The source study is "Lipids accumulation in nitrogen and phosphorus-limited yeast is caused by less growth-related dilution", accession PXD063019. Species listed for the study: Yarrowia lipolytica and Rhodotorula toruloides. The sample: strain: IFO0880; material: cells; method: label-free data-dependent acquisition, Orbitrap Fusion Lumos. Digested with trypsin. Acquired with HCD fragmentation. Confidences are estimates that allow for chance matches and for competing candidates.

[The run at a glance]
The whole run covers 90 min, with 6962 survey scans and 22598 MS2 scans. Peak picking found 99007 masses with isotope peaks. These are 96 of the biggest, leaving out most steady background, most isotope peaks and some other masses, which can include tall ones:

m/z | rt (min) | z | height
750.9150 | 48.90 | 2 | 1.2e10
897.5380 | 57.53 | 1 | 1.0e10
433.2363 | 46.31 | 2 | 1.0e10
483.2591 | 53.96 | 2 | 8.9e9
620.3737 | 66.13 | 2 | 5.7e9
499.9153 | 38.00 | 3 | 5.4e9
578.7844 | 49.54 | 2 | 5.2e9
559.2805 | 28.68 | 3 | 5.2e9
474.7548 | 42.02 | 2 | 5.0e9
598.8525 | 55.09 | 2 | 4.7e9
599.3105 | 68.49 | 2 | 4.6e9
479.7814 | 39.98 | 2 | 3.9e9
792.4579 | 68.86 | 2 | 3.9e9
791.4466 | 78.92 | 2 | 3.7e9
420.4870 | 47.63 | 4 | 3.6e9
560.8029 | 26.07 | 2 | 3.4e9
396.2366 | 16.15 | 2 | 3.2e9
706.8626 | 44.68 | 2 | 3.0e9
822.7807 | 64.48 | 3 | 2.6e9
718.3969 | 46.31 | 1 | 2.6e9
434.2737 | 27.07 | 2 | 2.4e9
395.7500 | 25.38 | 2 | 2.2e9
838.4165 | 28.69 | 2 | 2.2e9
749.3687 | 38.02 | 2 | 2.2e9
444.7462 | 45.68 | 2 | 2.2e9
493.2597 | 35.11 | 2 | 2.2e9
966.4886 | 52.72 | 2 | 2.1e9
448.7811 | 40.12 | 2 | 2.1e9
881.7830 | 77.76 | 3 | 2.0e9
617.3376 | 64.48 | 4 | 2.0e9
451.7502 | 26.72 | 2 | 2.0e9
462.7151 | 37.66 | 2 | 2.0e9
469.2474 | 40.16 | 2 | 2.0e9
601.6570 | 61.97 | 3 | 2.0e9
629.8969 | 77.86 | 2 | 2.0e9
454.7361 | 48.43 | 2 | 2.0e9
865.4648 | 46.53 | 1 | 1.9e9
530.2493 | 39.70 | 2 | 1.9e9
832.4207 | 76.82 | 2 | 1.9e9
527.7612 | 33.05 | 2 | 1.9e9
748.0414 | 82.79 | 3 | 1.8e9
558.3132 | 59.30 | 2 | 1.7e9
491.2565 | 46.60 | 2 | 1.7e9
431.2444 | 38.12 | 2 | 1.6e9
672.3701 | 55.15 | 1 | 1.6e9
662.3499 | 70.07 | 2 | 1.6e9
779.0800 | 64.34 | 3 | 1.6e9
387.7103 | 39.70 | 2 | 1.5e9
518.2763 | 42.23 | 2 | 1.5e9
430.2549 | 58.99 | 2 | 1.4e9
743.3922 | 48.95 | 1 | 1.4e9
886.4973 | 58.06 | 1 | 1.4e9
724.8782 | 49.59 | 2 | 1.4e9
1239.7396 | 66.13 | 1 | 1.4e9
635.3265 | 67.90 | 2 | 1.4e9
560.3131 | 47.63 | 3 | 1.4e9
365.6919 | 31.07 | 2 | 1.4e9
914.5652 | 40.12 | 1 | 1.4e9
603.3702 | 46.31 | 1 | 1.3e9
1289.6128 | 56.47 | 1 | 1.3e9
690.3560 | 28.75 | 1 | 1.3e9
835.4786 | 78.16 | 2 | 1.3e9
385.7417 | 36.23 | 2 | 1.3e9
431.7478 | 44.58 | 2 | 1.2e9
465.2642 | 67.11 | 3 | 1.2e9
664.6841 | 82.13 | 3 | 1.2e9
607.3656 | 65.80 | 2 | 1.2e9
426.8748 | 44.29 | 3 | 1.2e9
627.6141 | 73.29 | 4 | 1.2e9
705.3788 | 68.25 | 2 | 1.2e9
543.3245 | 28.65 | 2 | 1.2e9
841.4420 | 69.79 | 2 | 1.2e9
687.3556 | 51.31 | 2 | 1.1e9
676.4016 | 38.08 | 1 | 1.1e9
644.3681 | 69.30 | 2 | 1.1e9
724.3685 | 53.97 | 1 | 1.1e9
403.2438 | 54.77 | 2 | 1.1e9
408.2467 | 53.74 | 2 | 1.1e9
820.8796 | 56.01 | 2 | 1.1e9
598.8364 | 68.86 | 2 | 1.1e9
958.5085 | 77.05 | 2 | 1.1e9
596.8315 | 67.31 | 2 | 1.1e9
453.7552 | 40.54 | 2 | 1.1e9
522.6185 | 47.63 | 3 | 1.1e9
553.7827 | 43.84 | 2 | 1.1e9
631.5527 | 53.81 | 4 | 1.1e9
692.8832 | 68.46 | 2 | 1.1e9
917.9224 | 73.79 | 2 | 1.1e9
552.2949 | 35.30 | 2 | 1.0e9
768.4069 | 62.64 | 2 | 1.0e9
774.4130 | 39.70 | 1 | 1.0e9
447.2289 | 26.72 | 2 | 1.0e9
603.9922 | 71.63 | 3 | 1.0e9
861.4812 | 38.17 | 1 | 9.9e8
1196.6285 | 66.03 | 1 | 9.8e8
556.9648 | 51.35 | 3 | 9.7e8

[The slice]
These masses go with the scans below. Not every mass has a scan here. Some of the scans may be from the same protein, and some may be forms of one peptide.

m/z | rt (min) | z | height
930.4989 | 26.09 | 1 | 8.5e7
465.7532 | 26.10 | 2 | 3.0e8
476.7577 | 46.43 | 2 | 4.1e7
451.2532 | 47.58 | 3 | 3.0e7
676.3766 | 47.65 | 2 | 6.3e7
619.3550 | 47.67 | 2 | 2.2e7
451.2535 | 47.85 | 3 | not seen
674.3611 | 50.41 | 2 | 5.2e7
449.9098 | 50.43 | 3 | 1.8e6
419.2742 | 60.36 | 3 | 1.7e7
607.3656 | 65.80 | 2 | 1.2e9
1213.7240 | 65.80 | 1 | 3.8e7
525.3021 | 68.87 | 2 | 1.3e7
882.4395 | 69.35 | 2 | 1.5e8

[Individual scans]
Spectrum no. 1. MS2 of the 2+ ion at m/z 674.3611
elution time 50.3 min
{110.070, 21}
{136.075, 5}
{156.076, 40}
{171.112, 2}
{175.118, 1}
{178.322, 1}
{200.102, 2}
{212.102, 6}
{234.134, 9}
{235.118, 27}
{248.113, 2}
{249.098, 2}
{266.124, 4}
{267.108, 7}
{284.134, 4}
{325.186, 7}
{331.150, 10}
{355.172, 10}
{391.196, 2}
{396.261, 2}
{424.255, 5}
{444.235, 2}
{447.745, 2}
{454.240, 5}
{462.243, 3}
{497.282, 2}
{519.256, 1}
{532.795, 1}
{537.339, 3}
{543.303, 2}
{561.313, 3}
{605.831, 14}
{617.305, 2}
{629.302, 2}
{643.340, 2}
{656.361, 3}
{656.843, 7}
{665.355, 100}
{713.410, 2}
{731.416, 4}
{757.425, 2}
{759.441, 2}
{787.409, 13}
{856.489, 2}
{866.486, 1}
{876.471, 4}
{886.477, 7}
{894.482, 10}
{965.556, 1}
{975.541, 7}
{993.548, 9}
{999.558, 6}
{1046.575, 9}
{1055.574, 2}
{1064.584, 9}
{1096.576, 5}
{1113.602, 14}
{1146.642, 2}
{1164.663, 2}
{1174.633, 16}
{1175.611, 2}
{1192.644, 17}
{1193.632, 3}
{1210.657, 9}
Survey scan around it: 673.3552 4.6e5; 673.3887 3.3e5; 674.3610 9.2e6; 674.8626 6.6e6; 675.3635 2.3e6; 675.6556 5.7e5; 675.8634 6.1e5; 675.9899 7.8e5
Call: HPNLVIGYVAQH
Conf.: almost certain
Other possibilities: none found
Peak assignments:
- 110.070: imm. H
- 136.075: imm. Y
- 156.076: y_1
- 171.112: internal IG
- 200.102: internal AQ
- 212.102: internal PN
- 235.118: b_2
- 266.124: y_2-H2O
- 267.108: y_2-NH3
- 284.134: y_2
- 325.186: internal PNL
- 331.150: b_3-H2O
- 355.172: y_3
- 391.196: internal GYVA
- 424.255: internal PNLV
- 444.235: b_4-H2O
- 447.745: b_8(2+)
- 454.240: y_4
- 462.243: b_4
- 497.282: b_9(2+)
- 532.795: b_10(2+)
- 537.339: internal PNLVI
- 543.303: b_5-H2O
- 561.313: b_5
- 605.831: y_11(2+)
- 617.305: y_5
- 665.355: precursor-H2O(2+)
- 713.410: b_7-H2O
- 731.416: b_7
- 787.409: y_7
- 866.486: a_8
- 876.471: b_8-H2O
- 886.477: y_8
- 894.482: b_8
- 965.556: a_9
- 975.541: b_9-H2O
- 993.548: b_9
- 999.558: y_9
- 1046.575: b_10-H2O
- 1064.584: b_10
- 1096.576: y_10-NH3
- 1113.602: y_10
- 1174.633: b_11-H2O
- 1175.611: b_11-NH3
- 1192.644: b_11
- 1193.632: y_11-NH3
- 1210.657: y_11

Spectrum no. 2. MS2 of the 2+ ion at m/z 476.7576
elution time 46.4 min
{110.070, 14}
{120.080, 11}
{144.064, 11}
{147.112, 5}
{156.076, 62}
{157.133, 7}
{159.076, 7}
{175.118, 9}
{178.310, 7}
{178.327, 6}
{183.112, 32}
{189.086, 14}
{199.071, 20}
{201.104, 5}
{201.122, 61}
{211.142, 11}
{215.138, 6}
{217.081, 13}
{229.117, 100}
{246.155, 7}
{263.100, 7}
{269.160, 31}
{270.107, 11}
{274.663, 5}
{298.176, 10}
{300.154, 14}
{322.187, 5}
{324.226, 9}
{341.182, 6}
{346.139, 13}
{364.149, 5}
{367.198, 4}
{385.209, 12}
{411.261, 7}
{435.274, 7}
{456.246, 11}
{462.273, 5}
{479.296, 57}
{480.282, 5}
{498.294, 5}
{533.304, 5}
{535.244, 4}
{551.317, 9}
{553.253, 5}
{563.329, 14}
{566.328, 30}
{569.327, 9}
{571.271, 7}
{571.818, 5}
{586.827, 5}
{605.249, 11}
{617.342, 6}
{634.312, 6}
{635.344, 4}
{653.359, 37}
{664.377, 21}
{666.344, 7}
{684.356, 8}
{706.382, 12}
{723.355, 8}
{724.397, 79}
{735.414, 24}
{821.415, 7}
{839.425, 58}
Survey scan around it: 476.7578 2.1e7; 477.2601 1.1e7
Call: LDASSPLIH
Conf.: almost certain
Other possibilities: none found
Peak assignments:
- 110.070: imm. H
- 156.076: y_1
- 159.076: internal AS
- 201.122: a_2
- 211.142: internal PL
- 229.117: b_2
- 269.160: y_2
- 274.663: y_5-H2O(2+)
- 298.176: internal SPL
- 300.154: b_3
- 324.226: internal PLI
- 385.209: internal SSPL
- 411.261: internal SPLI
- 479.296: y_4
- 566.328: y_5
- 571.271: b_6
- 635.344: y_6-H2O
- 653.359: y_6
- 666.344: b_7-H2O
- 684.356: b_7
- 706.382: y_7-H2O
- 724.397: y_7
- 821.415: y_8-H2O
- 839.425: y_8

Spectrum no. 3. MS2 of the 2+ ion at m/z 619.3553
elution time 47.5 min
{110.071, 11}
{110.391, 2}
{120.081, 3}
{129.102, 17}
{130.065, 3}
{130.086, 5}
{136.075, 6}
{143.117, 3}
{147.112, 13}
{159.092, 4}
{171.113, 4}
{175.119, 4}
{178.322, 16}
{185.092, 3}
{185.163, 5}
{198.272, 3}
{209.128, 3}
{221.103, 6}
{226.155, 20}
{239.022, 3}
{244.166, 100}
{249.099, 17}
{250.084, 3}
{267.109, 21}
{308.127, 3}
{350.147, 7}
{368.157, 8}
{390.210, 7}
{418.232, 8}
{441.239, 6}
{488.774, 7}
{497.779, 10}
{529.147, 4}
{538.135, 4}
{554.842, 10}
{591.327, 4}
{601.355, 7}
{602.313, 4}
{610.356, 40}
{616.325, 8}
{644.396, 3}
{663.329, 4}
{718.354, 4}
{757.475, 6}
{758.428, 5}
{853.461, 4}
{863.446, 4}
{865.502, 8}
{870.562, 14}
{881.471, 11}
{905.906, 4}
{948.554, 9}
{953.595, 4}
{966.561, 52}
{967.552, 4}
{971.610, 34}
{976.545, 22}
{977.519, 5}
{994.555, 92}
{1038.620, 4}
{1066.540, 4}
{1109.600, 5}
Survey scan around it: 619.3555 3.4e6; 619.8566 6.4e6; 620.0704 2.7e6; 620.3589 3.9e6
Call: EHTIRPFIPK
Conf.: almost certain
Other possibilities: none found
Peak assignments:
- 110.071: imm. H
- 120.081: imm. F
- 129.102: y_1-H2O
- 130.086: y_1-NH3
- 147.112: y_1
- 226.155: y_2-H2O
- 244.166: y_2
- 249.099: b_2-H2O
- 267.109: b_2
- 350.147: b_3-H2O
- 368.157: b_3
- 441.239: b_7(2+)
- 488.774: b_8-H2O(2+)
- 497.779: b_8(2+)
- 554.842: y_9(2+)
- 610.356: precursor-H2O(2+)
- 757.475: y_6
- 863.446: b_7-H2O
- 870.562: y_7
- 881.471: b_7
- 953.595: y_8-H2O
- 966.561: a_8
- 971.610: y_8
- 976.545: b_8-H2O
- 977.519: b_8-NH3
- 994.555: b_8

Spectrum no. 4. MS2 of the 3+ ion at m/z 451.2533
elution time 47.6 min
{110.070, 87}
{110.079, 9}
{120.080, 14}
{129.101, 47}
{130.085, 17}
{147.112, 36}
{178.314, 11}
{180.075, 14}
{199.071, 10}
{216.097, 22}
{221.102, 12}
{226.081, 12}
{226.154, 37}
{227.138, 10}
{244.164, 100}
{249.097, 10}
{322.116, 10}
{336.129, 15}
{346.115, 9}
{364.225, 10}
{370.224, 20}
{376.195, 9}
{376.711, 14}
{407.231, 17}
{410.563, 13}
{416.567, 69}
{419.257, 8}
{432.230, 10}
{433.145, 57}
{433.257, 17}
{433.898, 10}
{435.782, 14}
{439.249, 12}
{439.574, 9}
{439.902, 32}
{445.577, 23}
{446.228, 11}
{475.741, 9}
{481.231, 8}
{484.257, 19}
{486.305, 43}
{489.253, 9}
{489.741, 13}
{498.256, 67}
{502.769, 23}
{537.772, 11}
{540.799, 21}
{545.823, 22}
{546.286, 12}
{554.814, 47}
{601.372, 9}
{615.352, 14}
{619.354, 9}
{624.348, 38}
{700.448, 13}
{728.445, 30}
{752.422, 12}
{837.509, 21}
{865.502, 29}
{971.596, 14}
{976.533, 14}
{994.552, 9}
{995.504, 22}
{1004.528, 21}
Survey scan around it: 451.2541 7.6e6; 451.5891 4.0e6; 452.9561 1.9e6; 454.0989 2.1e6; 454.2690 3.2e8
Compared with scan 3, this peptide measures about 114.04 Da heavier. The peaks in common include that scan's y_1, y_2 and y_8. Shifted by that mass, divided by the ion's charge: scan 3's b_7 to 995.504 (b_8 here), b_7(2+) to 498.256 (b_8(2+) here).
Call: NEHTIRPFIPK
Conf.: almost certain
Other possibilities: none found
Peak assignments:
- 110.070: imm. H
- 120.080: imm. F
- 129.101: y_1-H2O
- 130.085: y_1-NH3
- 147.112: y_1
- 216.097: a_2
- 226.081: b_2-H2O
- 226.154: y_2-H2O
- 227.138: y_2-NH3
- 244.164: y_2
- 370.224: y_9(3+)
- 376.195: b_6(2+)
- 435.782: y_7(2+)
- 445.577: precursor-NH3(3+)
- 486.305: y_8(2+)
- 489.253: b_8-H2O(2+)
- 489.741: b_8-NH3(2+)
- 498.256: b_8(2+)
- 545.823: y_9-H2O(2+)
- 546.286: b_9-NH3(2+)
- 601.372: y_5
- 619.354: y_10(2+)
- 971.596: y_8
- 995.504: b_8

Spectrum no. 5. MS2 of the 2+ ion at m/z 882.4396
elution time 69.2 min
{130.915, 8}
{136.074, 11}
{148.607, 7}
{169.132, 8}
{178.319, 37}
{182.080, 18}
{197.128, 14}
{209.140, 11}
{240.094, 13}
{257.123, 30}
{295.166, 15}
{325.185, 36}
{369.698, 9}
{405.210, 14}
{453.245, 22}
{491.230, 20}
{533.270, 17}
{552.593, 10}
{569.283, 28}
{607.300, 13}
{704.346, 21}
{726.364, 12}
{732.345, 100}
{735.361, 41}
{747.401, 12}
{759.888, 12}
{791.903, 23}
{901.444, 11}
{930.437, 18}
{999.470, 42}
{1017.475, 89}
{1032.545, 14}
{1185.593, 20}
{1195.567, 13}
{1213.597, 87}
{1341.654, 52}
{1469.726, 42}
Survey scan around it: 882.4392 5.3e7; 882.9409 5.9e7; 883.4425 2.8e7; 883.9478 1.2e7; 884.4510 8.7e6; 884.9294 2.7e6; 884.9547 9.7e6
Call: HVGFQYPTSPVQQLY
Conf.: almost certain
Other possibilities: none found
Peak assignments:
- 136.074: imm. Y
- 169.132: internal PV-CO
- 182.080: y_1
- 197.128: internal PV
- 209.140: a_2
- 257.123: internal QQ
- 295.166: y_2
- 325.185: internal PVQ
- 405.210: y_3-H2O
- 453.245: internal PVQQ
- 533.270: y_4-H2O
- 569.283: b_5
- 607.300: b_11(2+)
- 704.346: a_6
- 726.364: b_13-H2O(2+)
- 732.345: b_6
- 735.361: b_13(2+)
- 747.401: y_6
- 791.903: b_14(2+)
- 930.437: b_8
- 999.470: b_9-H2O
- 1017.475: b_9
- 1032.545: y_9
- 1213.597: b_11
- 1341.654: b_12
- 1469.726: b_13

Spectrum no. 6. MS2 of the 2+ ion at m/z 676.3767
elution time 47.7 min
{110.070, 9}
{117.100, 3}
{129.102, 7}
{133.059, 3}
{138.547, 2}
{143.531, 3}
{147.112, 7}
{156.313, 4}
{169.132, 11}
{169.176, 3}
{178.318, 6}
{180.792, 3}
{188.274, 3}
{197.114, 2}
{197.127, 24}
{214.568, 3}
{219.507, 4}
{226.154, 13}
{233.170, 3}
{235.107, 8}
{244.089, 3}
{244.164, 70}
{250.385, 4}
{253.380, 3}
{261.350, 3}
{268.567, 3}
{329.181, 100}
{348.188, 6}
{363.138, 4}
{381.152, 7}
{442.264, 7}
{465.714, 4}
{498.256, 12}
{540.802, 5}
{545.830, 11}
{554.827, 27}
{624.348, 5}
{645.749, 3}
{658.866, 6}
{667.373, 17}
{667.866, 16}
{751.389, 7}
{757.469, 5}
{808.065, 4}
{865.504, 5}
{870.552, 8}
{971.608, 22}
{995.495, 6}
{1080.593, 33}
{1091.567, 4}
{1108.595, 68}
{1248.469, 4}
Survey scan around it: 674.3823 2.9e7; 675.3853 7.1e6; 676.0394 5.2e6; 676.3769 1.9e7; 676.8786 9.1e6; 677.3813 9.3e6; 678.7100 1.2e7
The same neutral mass as scan 4, in a different charge state and at about the same time. Recurring here: scan 4's b_8, b_8(2+), y_1, y_2 and y_8.
Call: NEHTIRPFIPK
Conf.: almost certain
Other possibilities: none found
Peak assignments:
- 110.070: imm. H
- 129.102: y_1-H2O
- 147.112: y_1
- 226.154: y_2-H2O
- 244.089: b_2
- 244.164: y_2
- 363.138: b_3-H2O
- 381.152: b_3
- 498.256: b_8(2+)
- 545.830: y_9-H2O(2+)
- 554.827: y_9(2+)
- 667.373: precursor-H2O(2+)
- 667.866: precursor-NH3(2+)
- 751.389: b_6
- 757.469: y_6
- 870.552: y_7
- 971.608: y_8
- 995.495: b_8
- 1080.593: a_9
- 1091.567: b_9-NH3
- 1108.595: b_9

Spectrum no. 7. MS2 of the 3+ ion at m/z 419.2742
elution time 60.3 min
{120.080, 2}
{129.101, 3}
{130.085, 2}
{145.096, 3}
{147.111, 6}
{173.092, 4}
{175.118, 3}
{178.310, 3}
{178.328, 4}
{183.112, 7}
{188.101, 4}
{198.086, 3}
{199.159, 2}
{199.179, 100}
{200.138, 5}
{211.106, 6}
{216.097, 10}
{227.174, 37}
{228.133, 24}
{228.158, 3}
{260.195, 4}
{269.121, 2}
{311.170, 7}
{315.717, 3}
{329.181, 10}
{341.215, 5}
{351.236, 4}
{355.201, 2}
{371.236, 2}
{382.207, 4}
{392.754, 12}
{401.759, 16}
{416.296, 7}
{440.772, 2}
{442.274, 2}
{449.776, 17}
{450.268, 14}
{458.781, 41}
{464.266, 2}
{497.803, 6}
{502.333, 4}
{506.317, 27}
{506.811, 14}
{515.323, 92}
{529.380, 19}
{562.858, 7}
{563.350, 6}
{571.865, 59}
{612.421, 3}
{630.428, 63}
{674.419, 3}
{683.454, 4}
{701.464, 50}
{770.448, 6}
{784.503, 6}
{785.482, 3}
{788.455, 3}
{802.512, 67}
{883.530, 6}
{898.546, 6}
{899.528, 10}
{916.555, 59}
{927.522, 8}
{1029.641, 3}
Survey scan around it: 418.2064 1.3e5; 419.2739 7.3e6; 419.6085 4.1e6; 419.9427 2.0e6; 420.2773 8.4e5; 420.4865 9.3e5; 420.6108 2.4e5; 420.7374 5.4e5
Call: ILLNTATLRLK
Conf.: almost certain
Other possibilities: none found
Peak assignments:
- 129.101: y_1-H2O
- 130.085: y_1-NH3
- 145.096: internal TA-CO
- 147.111: y_1
- 173.092: internal TA
- 188.101: internal NT-CO
- 198.086: internal NT-H2O
- 199.179: a_2
- 200.138: y_3-NH3(2+)
- 216.097: internal NT
- 227.174: b_2
- 228.133: internal LN
- 260.195: y_2
- 311.170: internal LNT-H2O
- 315.717: y_5(2+)
- 329.181: internal LNT
- 341.215: internal LLN
- 351.236: y_6(2+)
- 371.236: internal TLR
- 392.754: y_7-H2O(2+)
- 401.759: y_7(2+)
- 416.296: y_3
- 442.274: internal ATLR
- 449.776: y_8-H2O(2+)
- 450.268: y_8-NH3(2+)
- 458.781: y_8(2+)
- 506.317: y_9-H2O(2+)
- 506.811: y_9-NH3(2+)
- 515.323: y_9(2+)
- 529.380: y_4
- 562.858: y_10-H2O(2+)
- 563.350: y_10-NH3(2+)
- 571.865: y_10(2+)
- 612.421: y_5-H2O
- 630.428: y_5
- 683.454: y_6-H2O
- 701.464: y_6
- 784.503: y_7-H2O
- 785.482: y_7-NH3
- 802.512: y_7
- 898.546: y_8-H2O
- 899.528: y_8-NH3
- 916.555: y_8
- 1029.641: y_9

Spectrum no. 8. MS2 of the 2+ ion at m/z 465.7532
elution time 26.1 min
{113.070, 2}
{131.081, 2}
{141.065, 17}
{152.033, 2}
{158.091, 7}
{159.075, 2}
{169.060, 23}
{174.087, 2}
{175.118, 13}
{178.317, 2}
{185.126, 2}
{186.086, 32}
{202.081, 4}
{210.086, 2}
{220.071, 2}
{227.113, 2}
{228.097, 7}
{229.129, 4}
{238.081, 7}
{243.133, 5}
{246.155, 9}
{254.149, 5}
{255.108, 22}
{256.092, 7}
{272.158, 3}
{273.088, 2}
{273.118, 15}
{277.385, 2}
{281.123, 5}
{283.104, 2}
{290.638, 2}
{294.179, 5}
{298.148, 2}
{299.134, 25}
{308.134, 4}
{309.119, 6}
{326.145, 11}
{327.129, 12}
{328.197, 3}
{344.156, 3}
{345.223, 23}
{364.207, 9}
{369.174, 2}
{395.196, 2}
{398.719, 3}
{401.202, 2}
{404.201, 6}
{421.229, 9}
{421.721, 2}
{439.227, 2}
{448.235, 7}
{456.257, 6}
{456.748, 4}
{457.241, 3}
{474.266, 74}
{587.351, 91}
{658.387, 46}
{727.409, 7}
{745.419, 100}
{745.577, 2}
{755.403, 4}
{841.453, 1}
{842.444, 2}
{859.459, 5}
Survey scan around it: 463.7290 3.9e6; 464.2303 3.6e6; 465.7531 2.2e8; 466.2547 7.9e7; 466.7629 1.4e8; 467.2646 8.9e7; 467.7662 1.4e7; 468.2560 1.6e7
Call: ANSAIEVAR
Conf.: almost certain
Other possibilities: none found
Peak assignments:
- 131.081: internal SA-CO
- 141.065: internal SA-H2O
- 158.091: a_2
- 159.075: internal SA
- 169.060: b_2-NH3
- 174.087: internal NS-CO
- 175.118: y_1
- 185.126: internal AI
- 186.086: b_2
- 202.081: internal NS
- 229.129: y_2-NH3
- 243.133: internal IE
- 246.155: y_2
- 254.149: internal SAI-H2O
- 255.108: b_3-H2O
- 256.092: b_3-NH3
- 272.158: internal SAI
- 273.118: b_3
- 294.179: y_5(2+)
- 326.145: b_4-H2O
- 327.129: b_4-NH3
- 328.197: y_3-NH3
- 344.156: b_4
- 345.223: y_3
- 364.207: y_7-H2O(2+)
- 401.202: internal SAIE
- 421.229: y_8-H2O(2+)
- 421.721: y_8-NH3(2+)
- 439.227: b_5-H2O
- 456.257: y_4-H2O
- 456.748: precursor-H2O(2+)
- 457.241: b_5
- 474.266: y_4
- 587.351: y_5
- 658.387: y_6
- 727.409: y_7-H2O
- 745.419: y_7
- 841.453: y_8-H2O
- 859.459: y_8

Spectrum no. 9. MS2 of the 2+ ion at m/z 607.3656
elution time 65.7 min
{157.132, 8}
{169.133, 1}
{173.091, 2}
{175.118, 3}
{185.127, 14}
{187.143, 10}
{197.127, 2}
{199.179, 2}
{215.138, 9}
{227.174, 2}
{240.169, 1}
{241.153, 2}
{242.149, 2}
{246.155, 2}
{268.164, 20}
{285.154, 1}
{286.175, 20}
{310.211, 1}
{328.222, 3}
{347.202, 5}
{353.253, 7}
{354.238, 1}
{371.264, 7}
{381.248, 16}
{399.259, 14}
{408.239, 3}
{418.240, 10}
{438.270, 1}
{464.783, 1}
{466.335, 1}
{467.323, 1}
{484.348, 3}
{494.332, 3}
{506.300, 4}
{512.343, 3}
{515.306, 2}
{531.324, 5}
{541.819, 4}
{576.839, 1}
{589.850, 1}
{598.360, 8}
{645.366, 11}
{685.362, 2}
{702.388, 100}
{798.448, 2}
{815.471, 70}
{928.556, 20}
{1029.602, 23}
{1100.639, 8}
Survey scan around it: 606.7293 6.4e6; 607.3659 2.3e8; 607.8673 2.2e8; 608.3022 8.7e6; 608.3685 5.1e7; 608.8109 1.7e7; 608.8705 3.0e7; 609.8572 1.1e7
Call: IATLIGNLATAR
Conf.: almost certain
Other possibilities: none found
Peak assignments:
- 157.132: a_2
- 173.091: internal AT
- 175.118: y_1
- 185.127: b_2
- 187.143: internal TL-CO
- 197.127: internal TL-H2O
- 199.179: internal LI-CO
- 215.138: internal TL
- 227.174: internal LI
- 246.155: y_2
- 268.164: b_3-H2O
- 285.154: internal IGN
- 286.175: b_3
- 310.211: internal TLI-H2O
- 328.222: internal TLI
- 347.202: y_3
- 371.264: a_4
- 381.248: b_4-H2O
- 399.259: b_4
- 408.239: y_8(2+)
- 418.240: y_4
- 464.783: y_9(2+)
- 484.348: a_5
- 494.332: b_5-H2O
- 506.300: y_10-H2O(2+)
- 512.343: b_5
- 515.306: y_10(2+)
- 531.324: y_5
- 541.819: y_11-H2O(2+)
- 598.360: precursor-H2O(2+)
- 645.366: y_6
- 685.362: y_7-NH3
- 702.388: y_7
- 798.448: y_8-NH3
- 815.471: y_8
- 928.556: y_9
- 1029.602: y_10
- 1100.639: y_11

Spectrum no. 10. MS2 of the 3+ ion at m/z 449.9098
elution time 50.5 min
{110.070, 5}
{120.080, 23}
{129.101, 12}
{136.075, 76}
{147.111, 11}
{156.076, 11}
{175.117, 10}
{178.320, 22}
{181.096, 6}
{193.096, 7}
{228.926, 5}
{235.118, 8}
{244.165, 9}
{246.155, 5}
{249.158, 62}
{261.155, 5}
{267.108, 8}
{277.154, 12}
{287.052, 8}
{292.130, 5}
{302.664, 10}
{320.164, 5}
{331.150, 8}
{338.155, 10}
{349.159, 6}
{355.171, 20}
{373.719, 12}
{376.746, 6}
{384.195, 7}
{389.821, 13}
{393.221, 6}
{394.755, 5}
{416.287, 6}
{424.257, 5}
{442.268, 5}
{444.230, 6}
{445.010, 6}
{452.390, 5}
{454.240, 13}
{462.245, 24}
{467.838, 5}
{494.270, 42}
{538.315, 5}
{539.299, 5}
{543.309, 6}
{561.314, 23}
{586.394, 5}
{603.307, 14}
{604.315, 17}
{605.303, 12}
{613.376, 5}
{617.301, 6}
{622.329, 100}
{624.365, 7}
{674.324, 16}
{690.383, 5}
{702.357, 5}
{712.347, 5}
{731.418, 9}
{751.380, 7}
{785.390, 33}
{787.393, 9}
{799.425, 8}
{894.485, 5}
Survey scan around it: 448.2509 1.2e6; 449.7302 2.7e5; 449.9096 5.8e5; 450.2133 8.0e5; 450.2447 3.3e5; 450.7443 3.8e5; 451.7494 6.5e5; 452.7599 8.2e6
Same neutral mass as scan 1, at another charge and at about the same time. Recurring here: that scan's b_4, b_5, b_7, b_8, y_1, y_3, y_4 and y_5.
Call: HPNLVIGYVAQH
Conf.: almost certain
Other possibilities: none found
Peak assignments:
- 110.070: imm. H
- 136.075: imm. Y
- 156.076: y_1
- 235.118: b_2
- 267.108: y_2-NH3
- 331.150: b_3-H2O
- 349.159: b_3
- 355.171: y_3
- 424.257: internal PNLV
- 444.230: precursor-NH3(3+)
- 454.240: y_4
- 462.245: b_4
- 543.309: b_5-H2O
- 561.314: b_5
- 617.301: y_5
- 674.324: y_6
- 731.418: b_7
- 894.485: b_8

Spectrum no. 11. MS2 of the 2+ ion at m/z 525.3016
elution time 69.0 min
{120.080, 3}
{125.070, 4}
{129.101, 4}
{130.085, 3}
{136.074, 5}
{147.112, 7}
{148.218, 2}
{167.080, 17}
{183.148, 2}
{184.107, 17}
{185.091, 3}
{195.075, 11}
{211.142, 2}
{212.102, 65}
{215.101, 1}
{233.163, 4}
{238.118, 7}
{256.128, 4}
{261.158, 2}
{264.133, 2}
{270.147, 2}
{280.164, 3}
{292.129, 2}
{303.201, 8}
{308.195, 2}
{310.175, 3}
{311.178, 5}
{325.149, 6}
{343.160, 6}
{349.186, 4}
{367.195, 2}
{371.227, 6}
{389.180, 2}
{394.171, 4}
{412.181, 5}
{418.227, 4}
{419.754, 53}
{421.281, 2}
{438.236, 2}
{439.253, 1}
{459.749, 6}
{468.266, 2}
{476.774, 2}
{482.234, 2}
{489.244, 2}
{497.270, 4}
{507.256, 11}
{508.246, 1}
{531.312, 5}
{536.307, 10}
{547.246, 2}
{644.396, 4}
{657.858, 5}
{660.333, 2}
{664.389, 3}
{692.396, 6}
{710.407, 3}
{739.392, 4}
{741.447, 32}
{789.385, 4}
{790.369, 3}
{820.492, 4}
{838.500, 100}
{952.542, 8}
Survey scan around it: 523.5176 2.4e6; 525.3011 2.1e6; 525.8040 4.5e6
Call: PNPPLLDGVK
Conf.: almost certain
Other possibilities: none found
Peak assignments:
- 129.101: y_1-H2O
- 130.085: y_1-NH3
- 147.112: y_1
- 183.148: internal PL-CO
- 184.107: a_2
- 195.075: b_2-NH3
- 211.142: internal PL
- 212.102: b_2
- 292.129: b_3-NH3
- 303.201: y_3
- 308.195: internal PPL
- 371.227: y_7(2+)
- 389.180: b_4-NH3
- 418.227: y_4
- 419.754: y_8(2+)
- 421.281: internal PPLL
- 439.253: internal PLLD
- 468.266: y_9-NH3(2+)
- 476.774: y_9(2+)
- 531.312: y_5
- 536.307: internal PPLLD
- 644.396: y_6
- 741.447: y_7
- 820.492: y_8-H2O
- 838.500: y_8
- 952.542: y_9

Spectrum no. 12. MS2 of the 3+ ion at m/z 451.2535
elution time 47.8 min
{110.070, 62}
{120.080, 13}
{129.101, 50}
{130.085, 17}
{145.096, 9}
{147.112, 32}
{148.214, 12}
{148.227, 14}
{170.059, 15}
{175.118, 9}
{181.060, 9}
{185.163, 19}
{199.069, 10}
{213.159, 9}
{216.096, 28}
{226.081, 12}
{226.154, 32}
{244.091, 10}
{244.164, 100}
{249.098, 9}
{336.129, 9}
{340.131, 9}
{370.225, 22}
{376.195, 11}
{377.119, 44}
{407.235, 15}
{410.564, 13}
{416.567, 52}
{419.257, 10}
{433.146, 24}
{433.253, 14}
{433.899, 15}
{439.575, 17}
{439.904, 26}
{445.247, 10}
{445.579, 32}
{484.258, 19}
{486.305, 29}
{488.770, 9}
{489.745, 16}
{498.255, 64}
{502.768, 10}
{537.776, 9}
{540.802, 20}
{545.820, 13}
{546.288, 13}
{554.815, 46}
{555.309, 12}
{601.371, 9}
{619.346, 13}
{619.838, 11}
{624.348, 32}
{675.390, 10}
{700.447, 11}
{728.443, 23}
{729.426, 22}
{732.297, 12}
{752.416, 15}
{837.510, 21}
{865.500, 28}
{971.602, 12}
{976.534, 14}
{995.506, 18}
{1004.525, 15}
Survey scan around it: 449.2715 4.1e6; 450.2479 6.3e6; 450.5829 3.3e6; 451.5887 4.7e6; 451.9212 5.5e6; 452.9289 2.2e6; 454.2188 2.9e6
The same neutral mass as scan 6, at another charge and at about the same time. The peaks in common include scan 6's b_2, b_8, b_8(2+), y_1, y_2 and y_8.
Call: NEHTIRPFIPK
Conf.: almost certain
Other possibilities: none found
Peak assignments:
- 110.070: imm. H
- 120.080: imm. F
- 129.101: y_1-H2O
- 130.085: y_1-NH3
- 147.112: y_1
- 216.096: a_2
- 226.081: b_2-H2O
- 226.154: y_2-H2O
- 244.091: b_2
- 244.164: y_2
- 370.225: y_9(3+)
- 376.195: b_6(2+)
- 445.247: precursor-H2O(3+)
- 445.579: precursor-NH3(3+)
- 486.305: y_8(2+)
- 489.745: b_8-NH3(2+)
- 498.255: b_8(2+)
- 545.820: y_9-H2O(2+)
- 546.288: b_9-NH3(2+)
- 601.371: y_5
- 619.346: y_10(2+)
- 971.602: y_8
- 995.506: b_8

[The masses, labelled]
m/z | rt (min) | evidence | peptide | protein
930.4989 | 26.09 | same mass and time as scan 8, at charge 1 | ANSAIEVAR | Elongation factor 3 (A0A0K3CMT4)
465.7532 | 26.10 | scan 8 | ANSAIEVAR | Elongation factor 3 (A0A0K3CMT4)
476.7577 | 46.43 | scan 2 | LDASSPLIH | Elongation factor 3 (A0A0K3CMT4)
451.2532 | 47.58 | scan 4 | NEHTIRPFIPK | Elongation factor 3 (A0A0K3CMT4)
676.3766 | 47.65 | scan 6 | NEHTIRPFIPK | Elongation factor 3 (A0A0K3CMT4)
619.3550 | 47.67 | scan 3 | EHTIRPFIPK | Elongation factor 3 (A0A0K3CMT4)
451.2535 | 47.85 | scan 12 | NEHTIRPFIPK | Elongation factor 3 (A0A0K3CMT4)
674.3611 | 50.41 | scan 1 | HPNLVIGYVAQH | Elongation factor 3 (A0A0K3CMT4)
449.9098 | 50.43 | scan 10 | HPNLVIGYVAQH | Elongation factor 3 (A0A0K3CMT4)
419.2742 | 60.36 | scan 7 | ILLNTATLRLK | Elongation factor 3 (A0A0K3CMT4)
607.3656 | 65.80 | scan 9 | IATLIGNLATAR | Elongation factor 3 (A0A0K3CMT4)
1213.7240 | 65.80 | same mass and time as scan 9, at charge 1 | IATLIGNLATAR | Elongation factor 3 (A0A0K3CMT4)
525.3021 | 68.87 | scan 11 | PNPPLLDGVK | Elongation factor 3 (A0A0K3CMT4)
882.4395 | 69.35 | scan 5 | HVGFQYPTSPVQQLY | Elongation factor 3 (A0A0K3CMT4)

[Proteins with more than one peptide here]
- Scans 1, 2, 3, 4, 5, 6, 7, 8, 9, 10, 11 and 12: 9 peptides of Elongation factor 3 (FGENESH: predicted gene_12.28, A0A0K3CMT4). These scans cover residues 307-317, 386-394, 396-407, 432-440, 479-489, 690-699, 710-724 and 768-779 of its 1073 residues.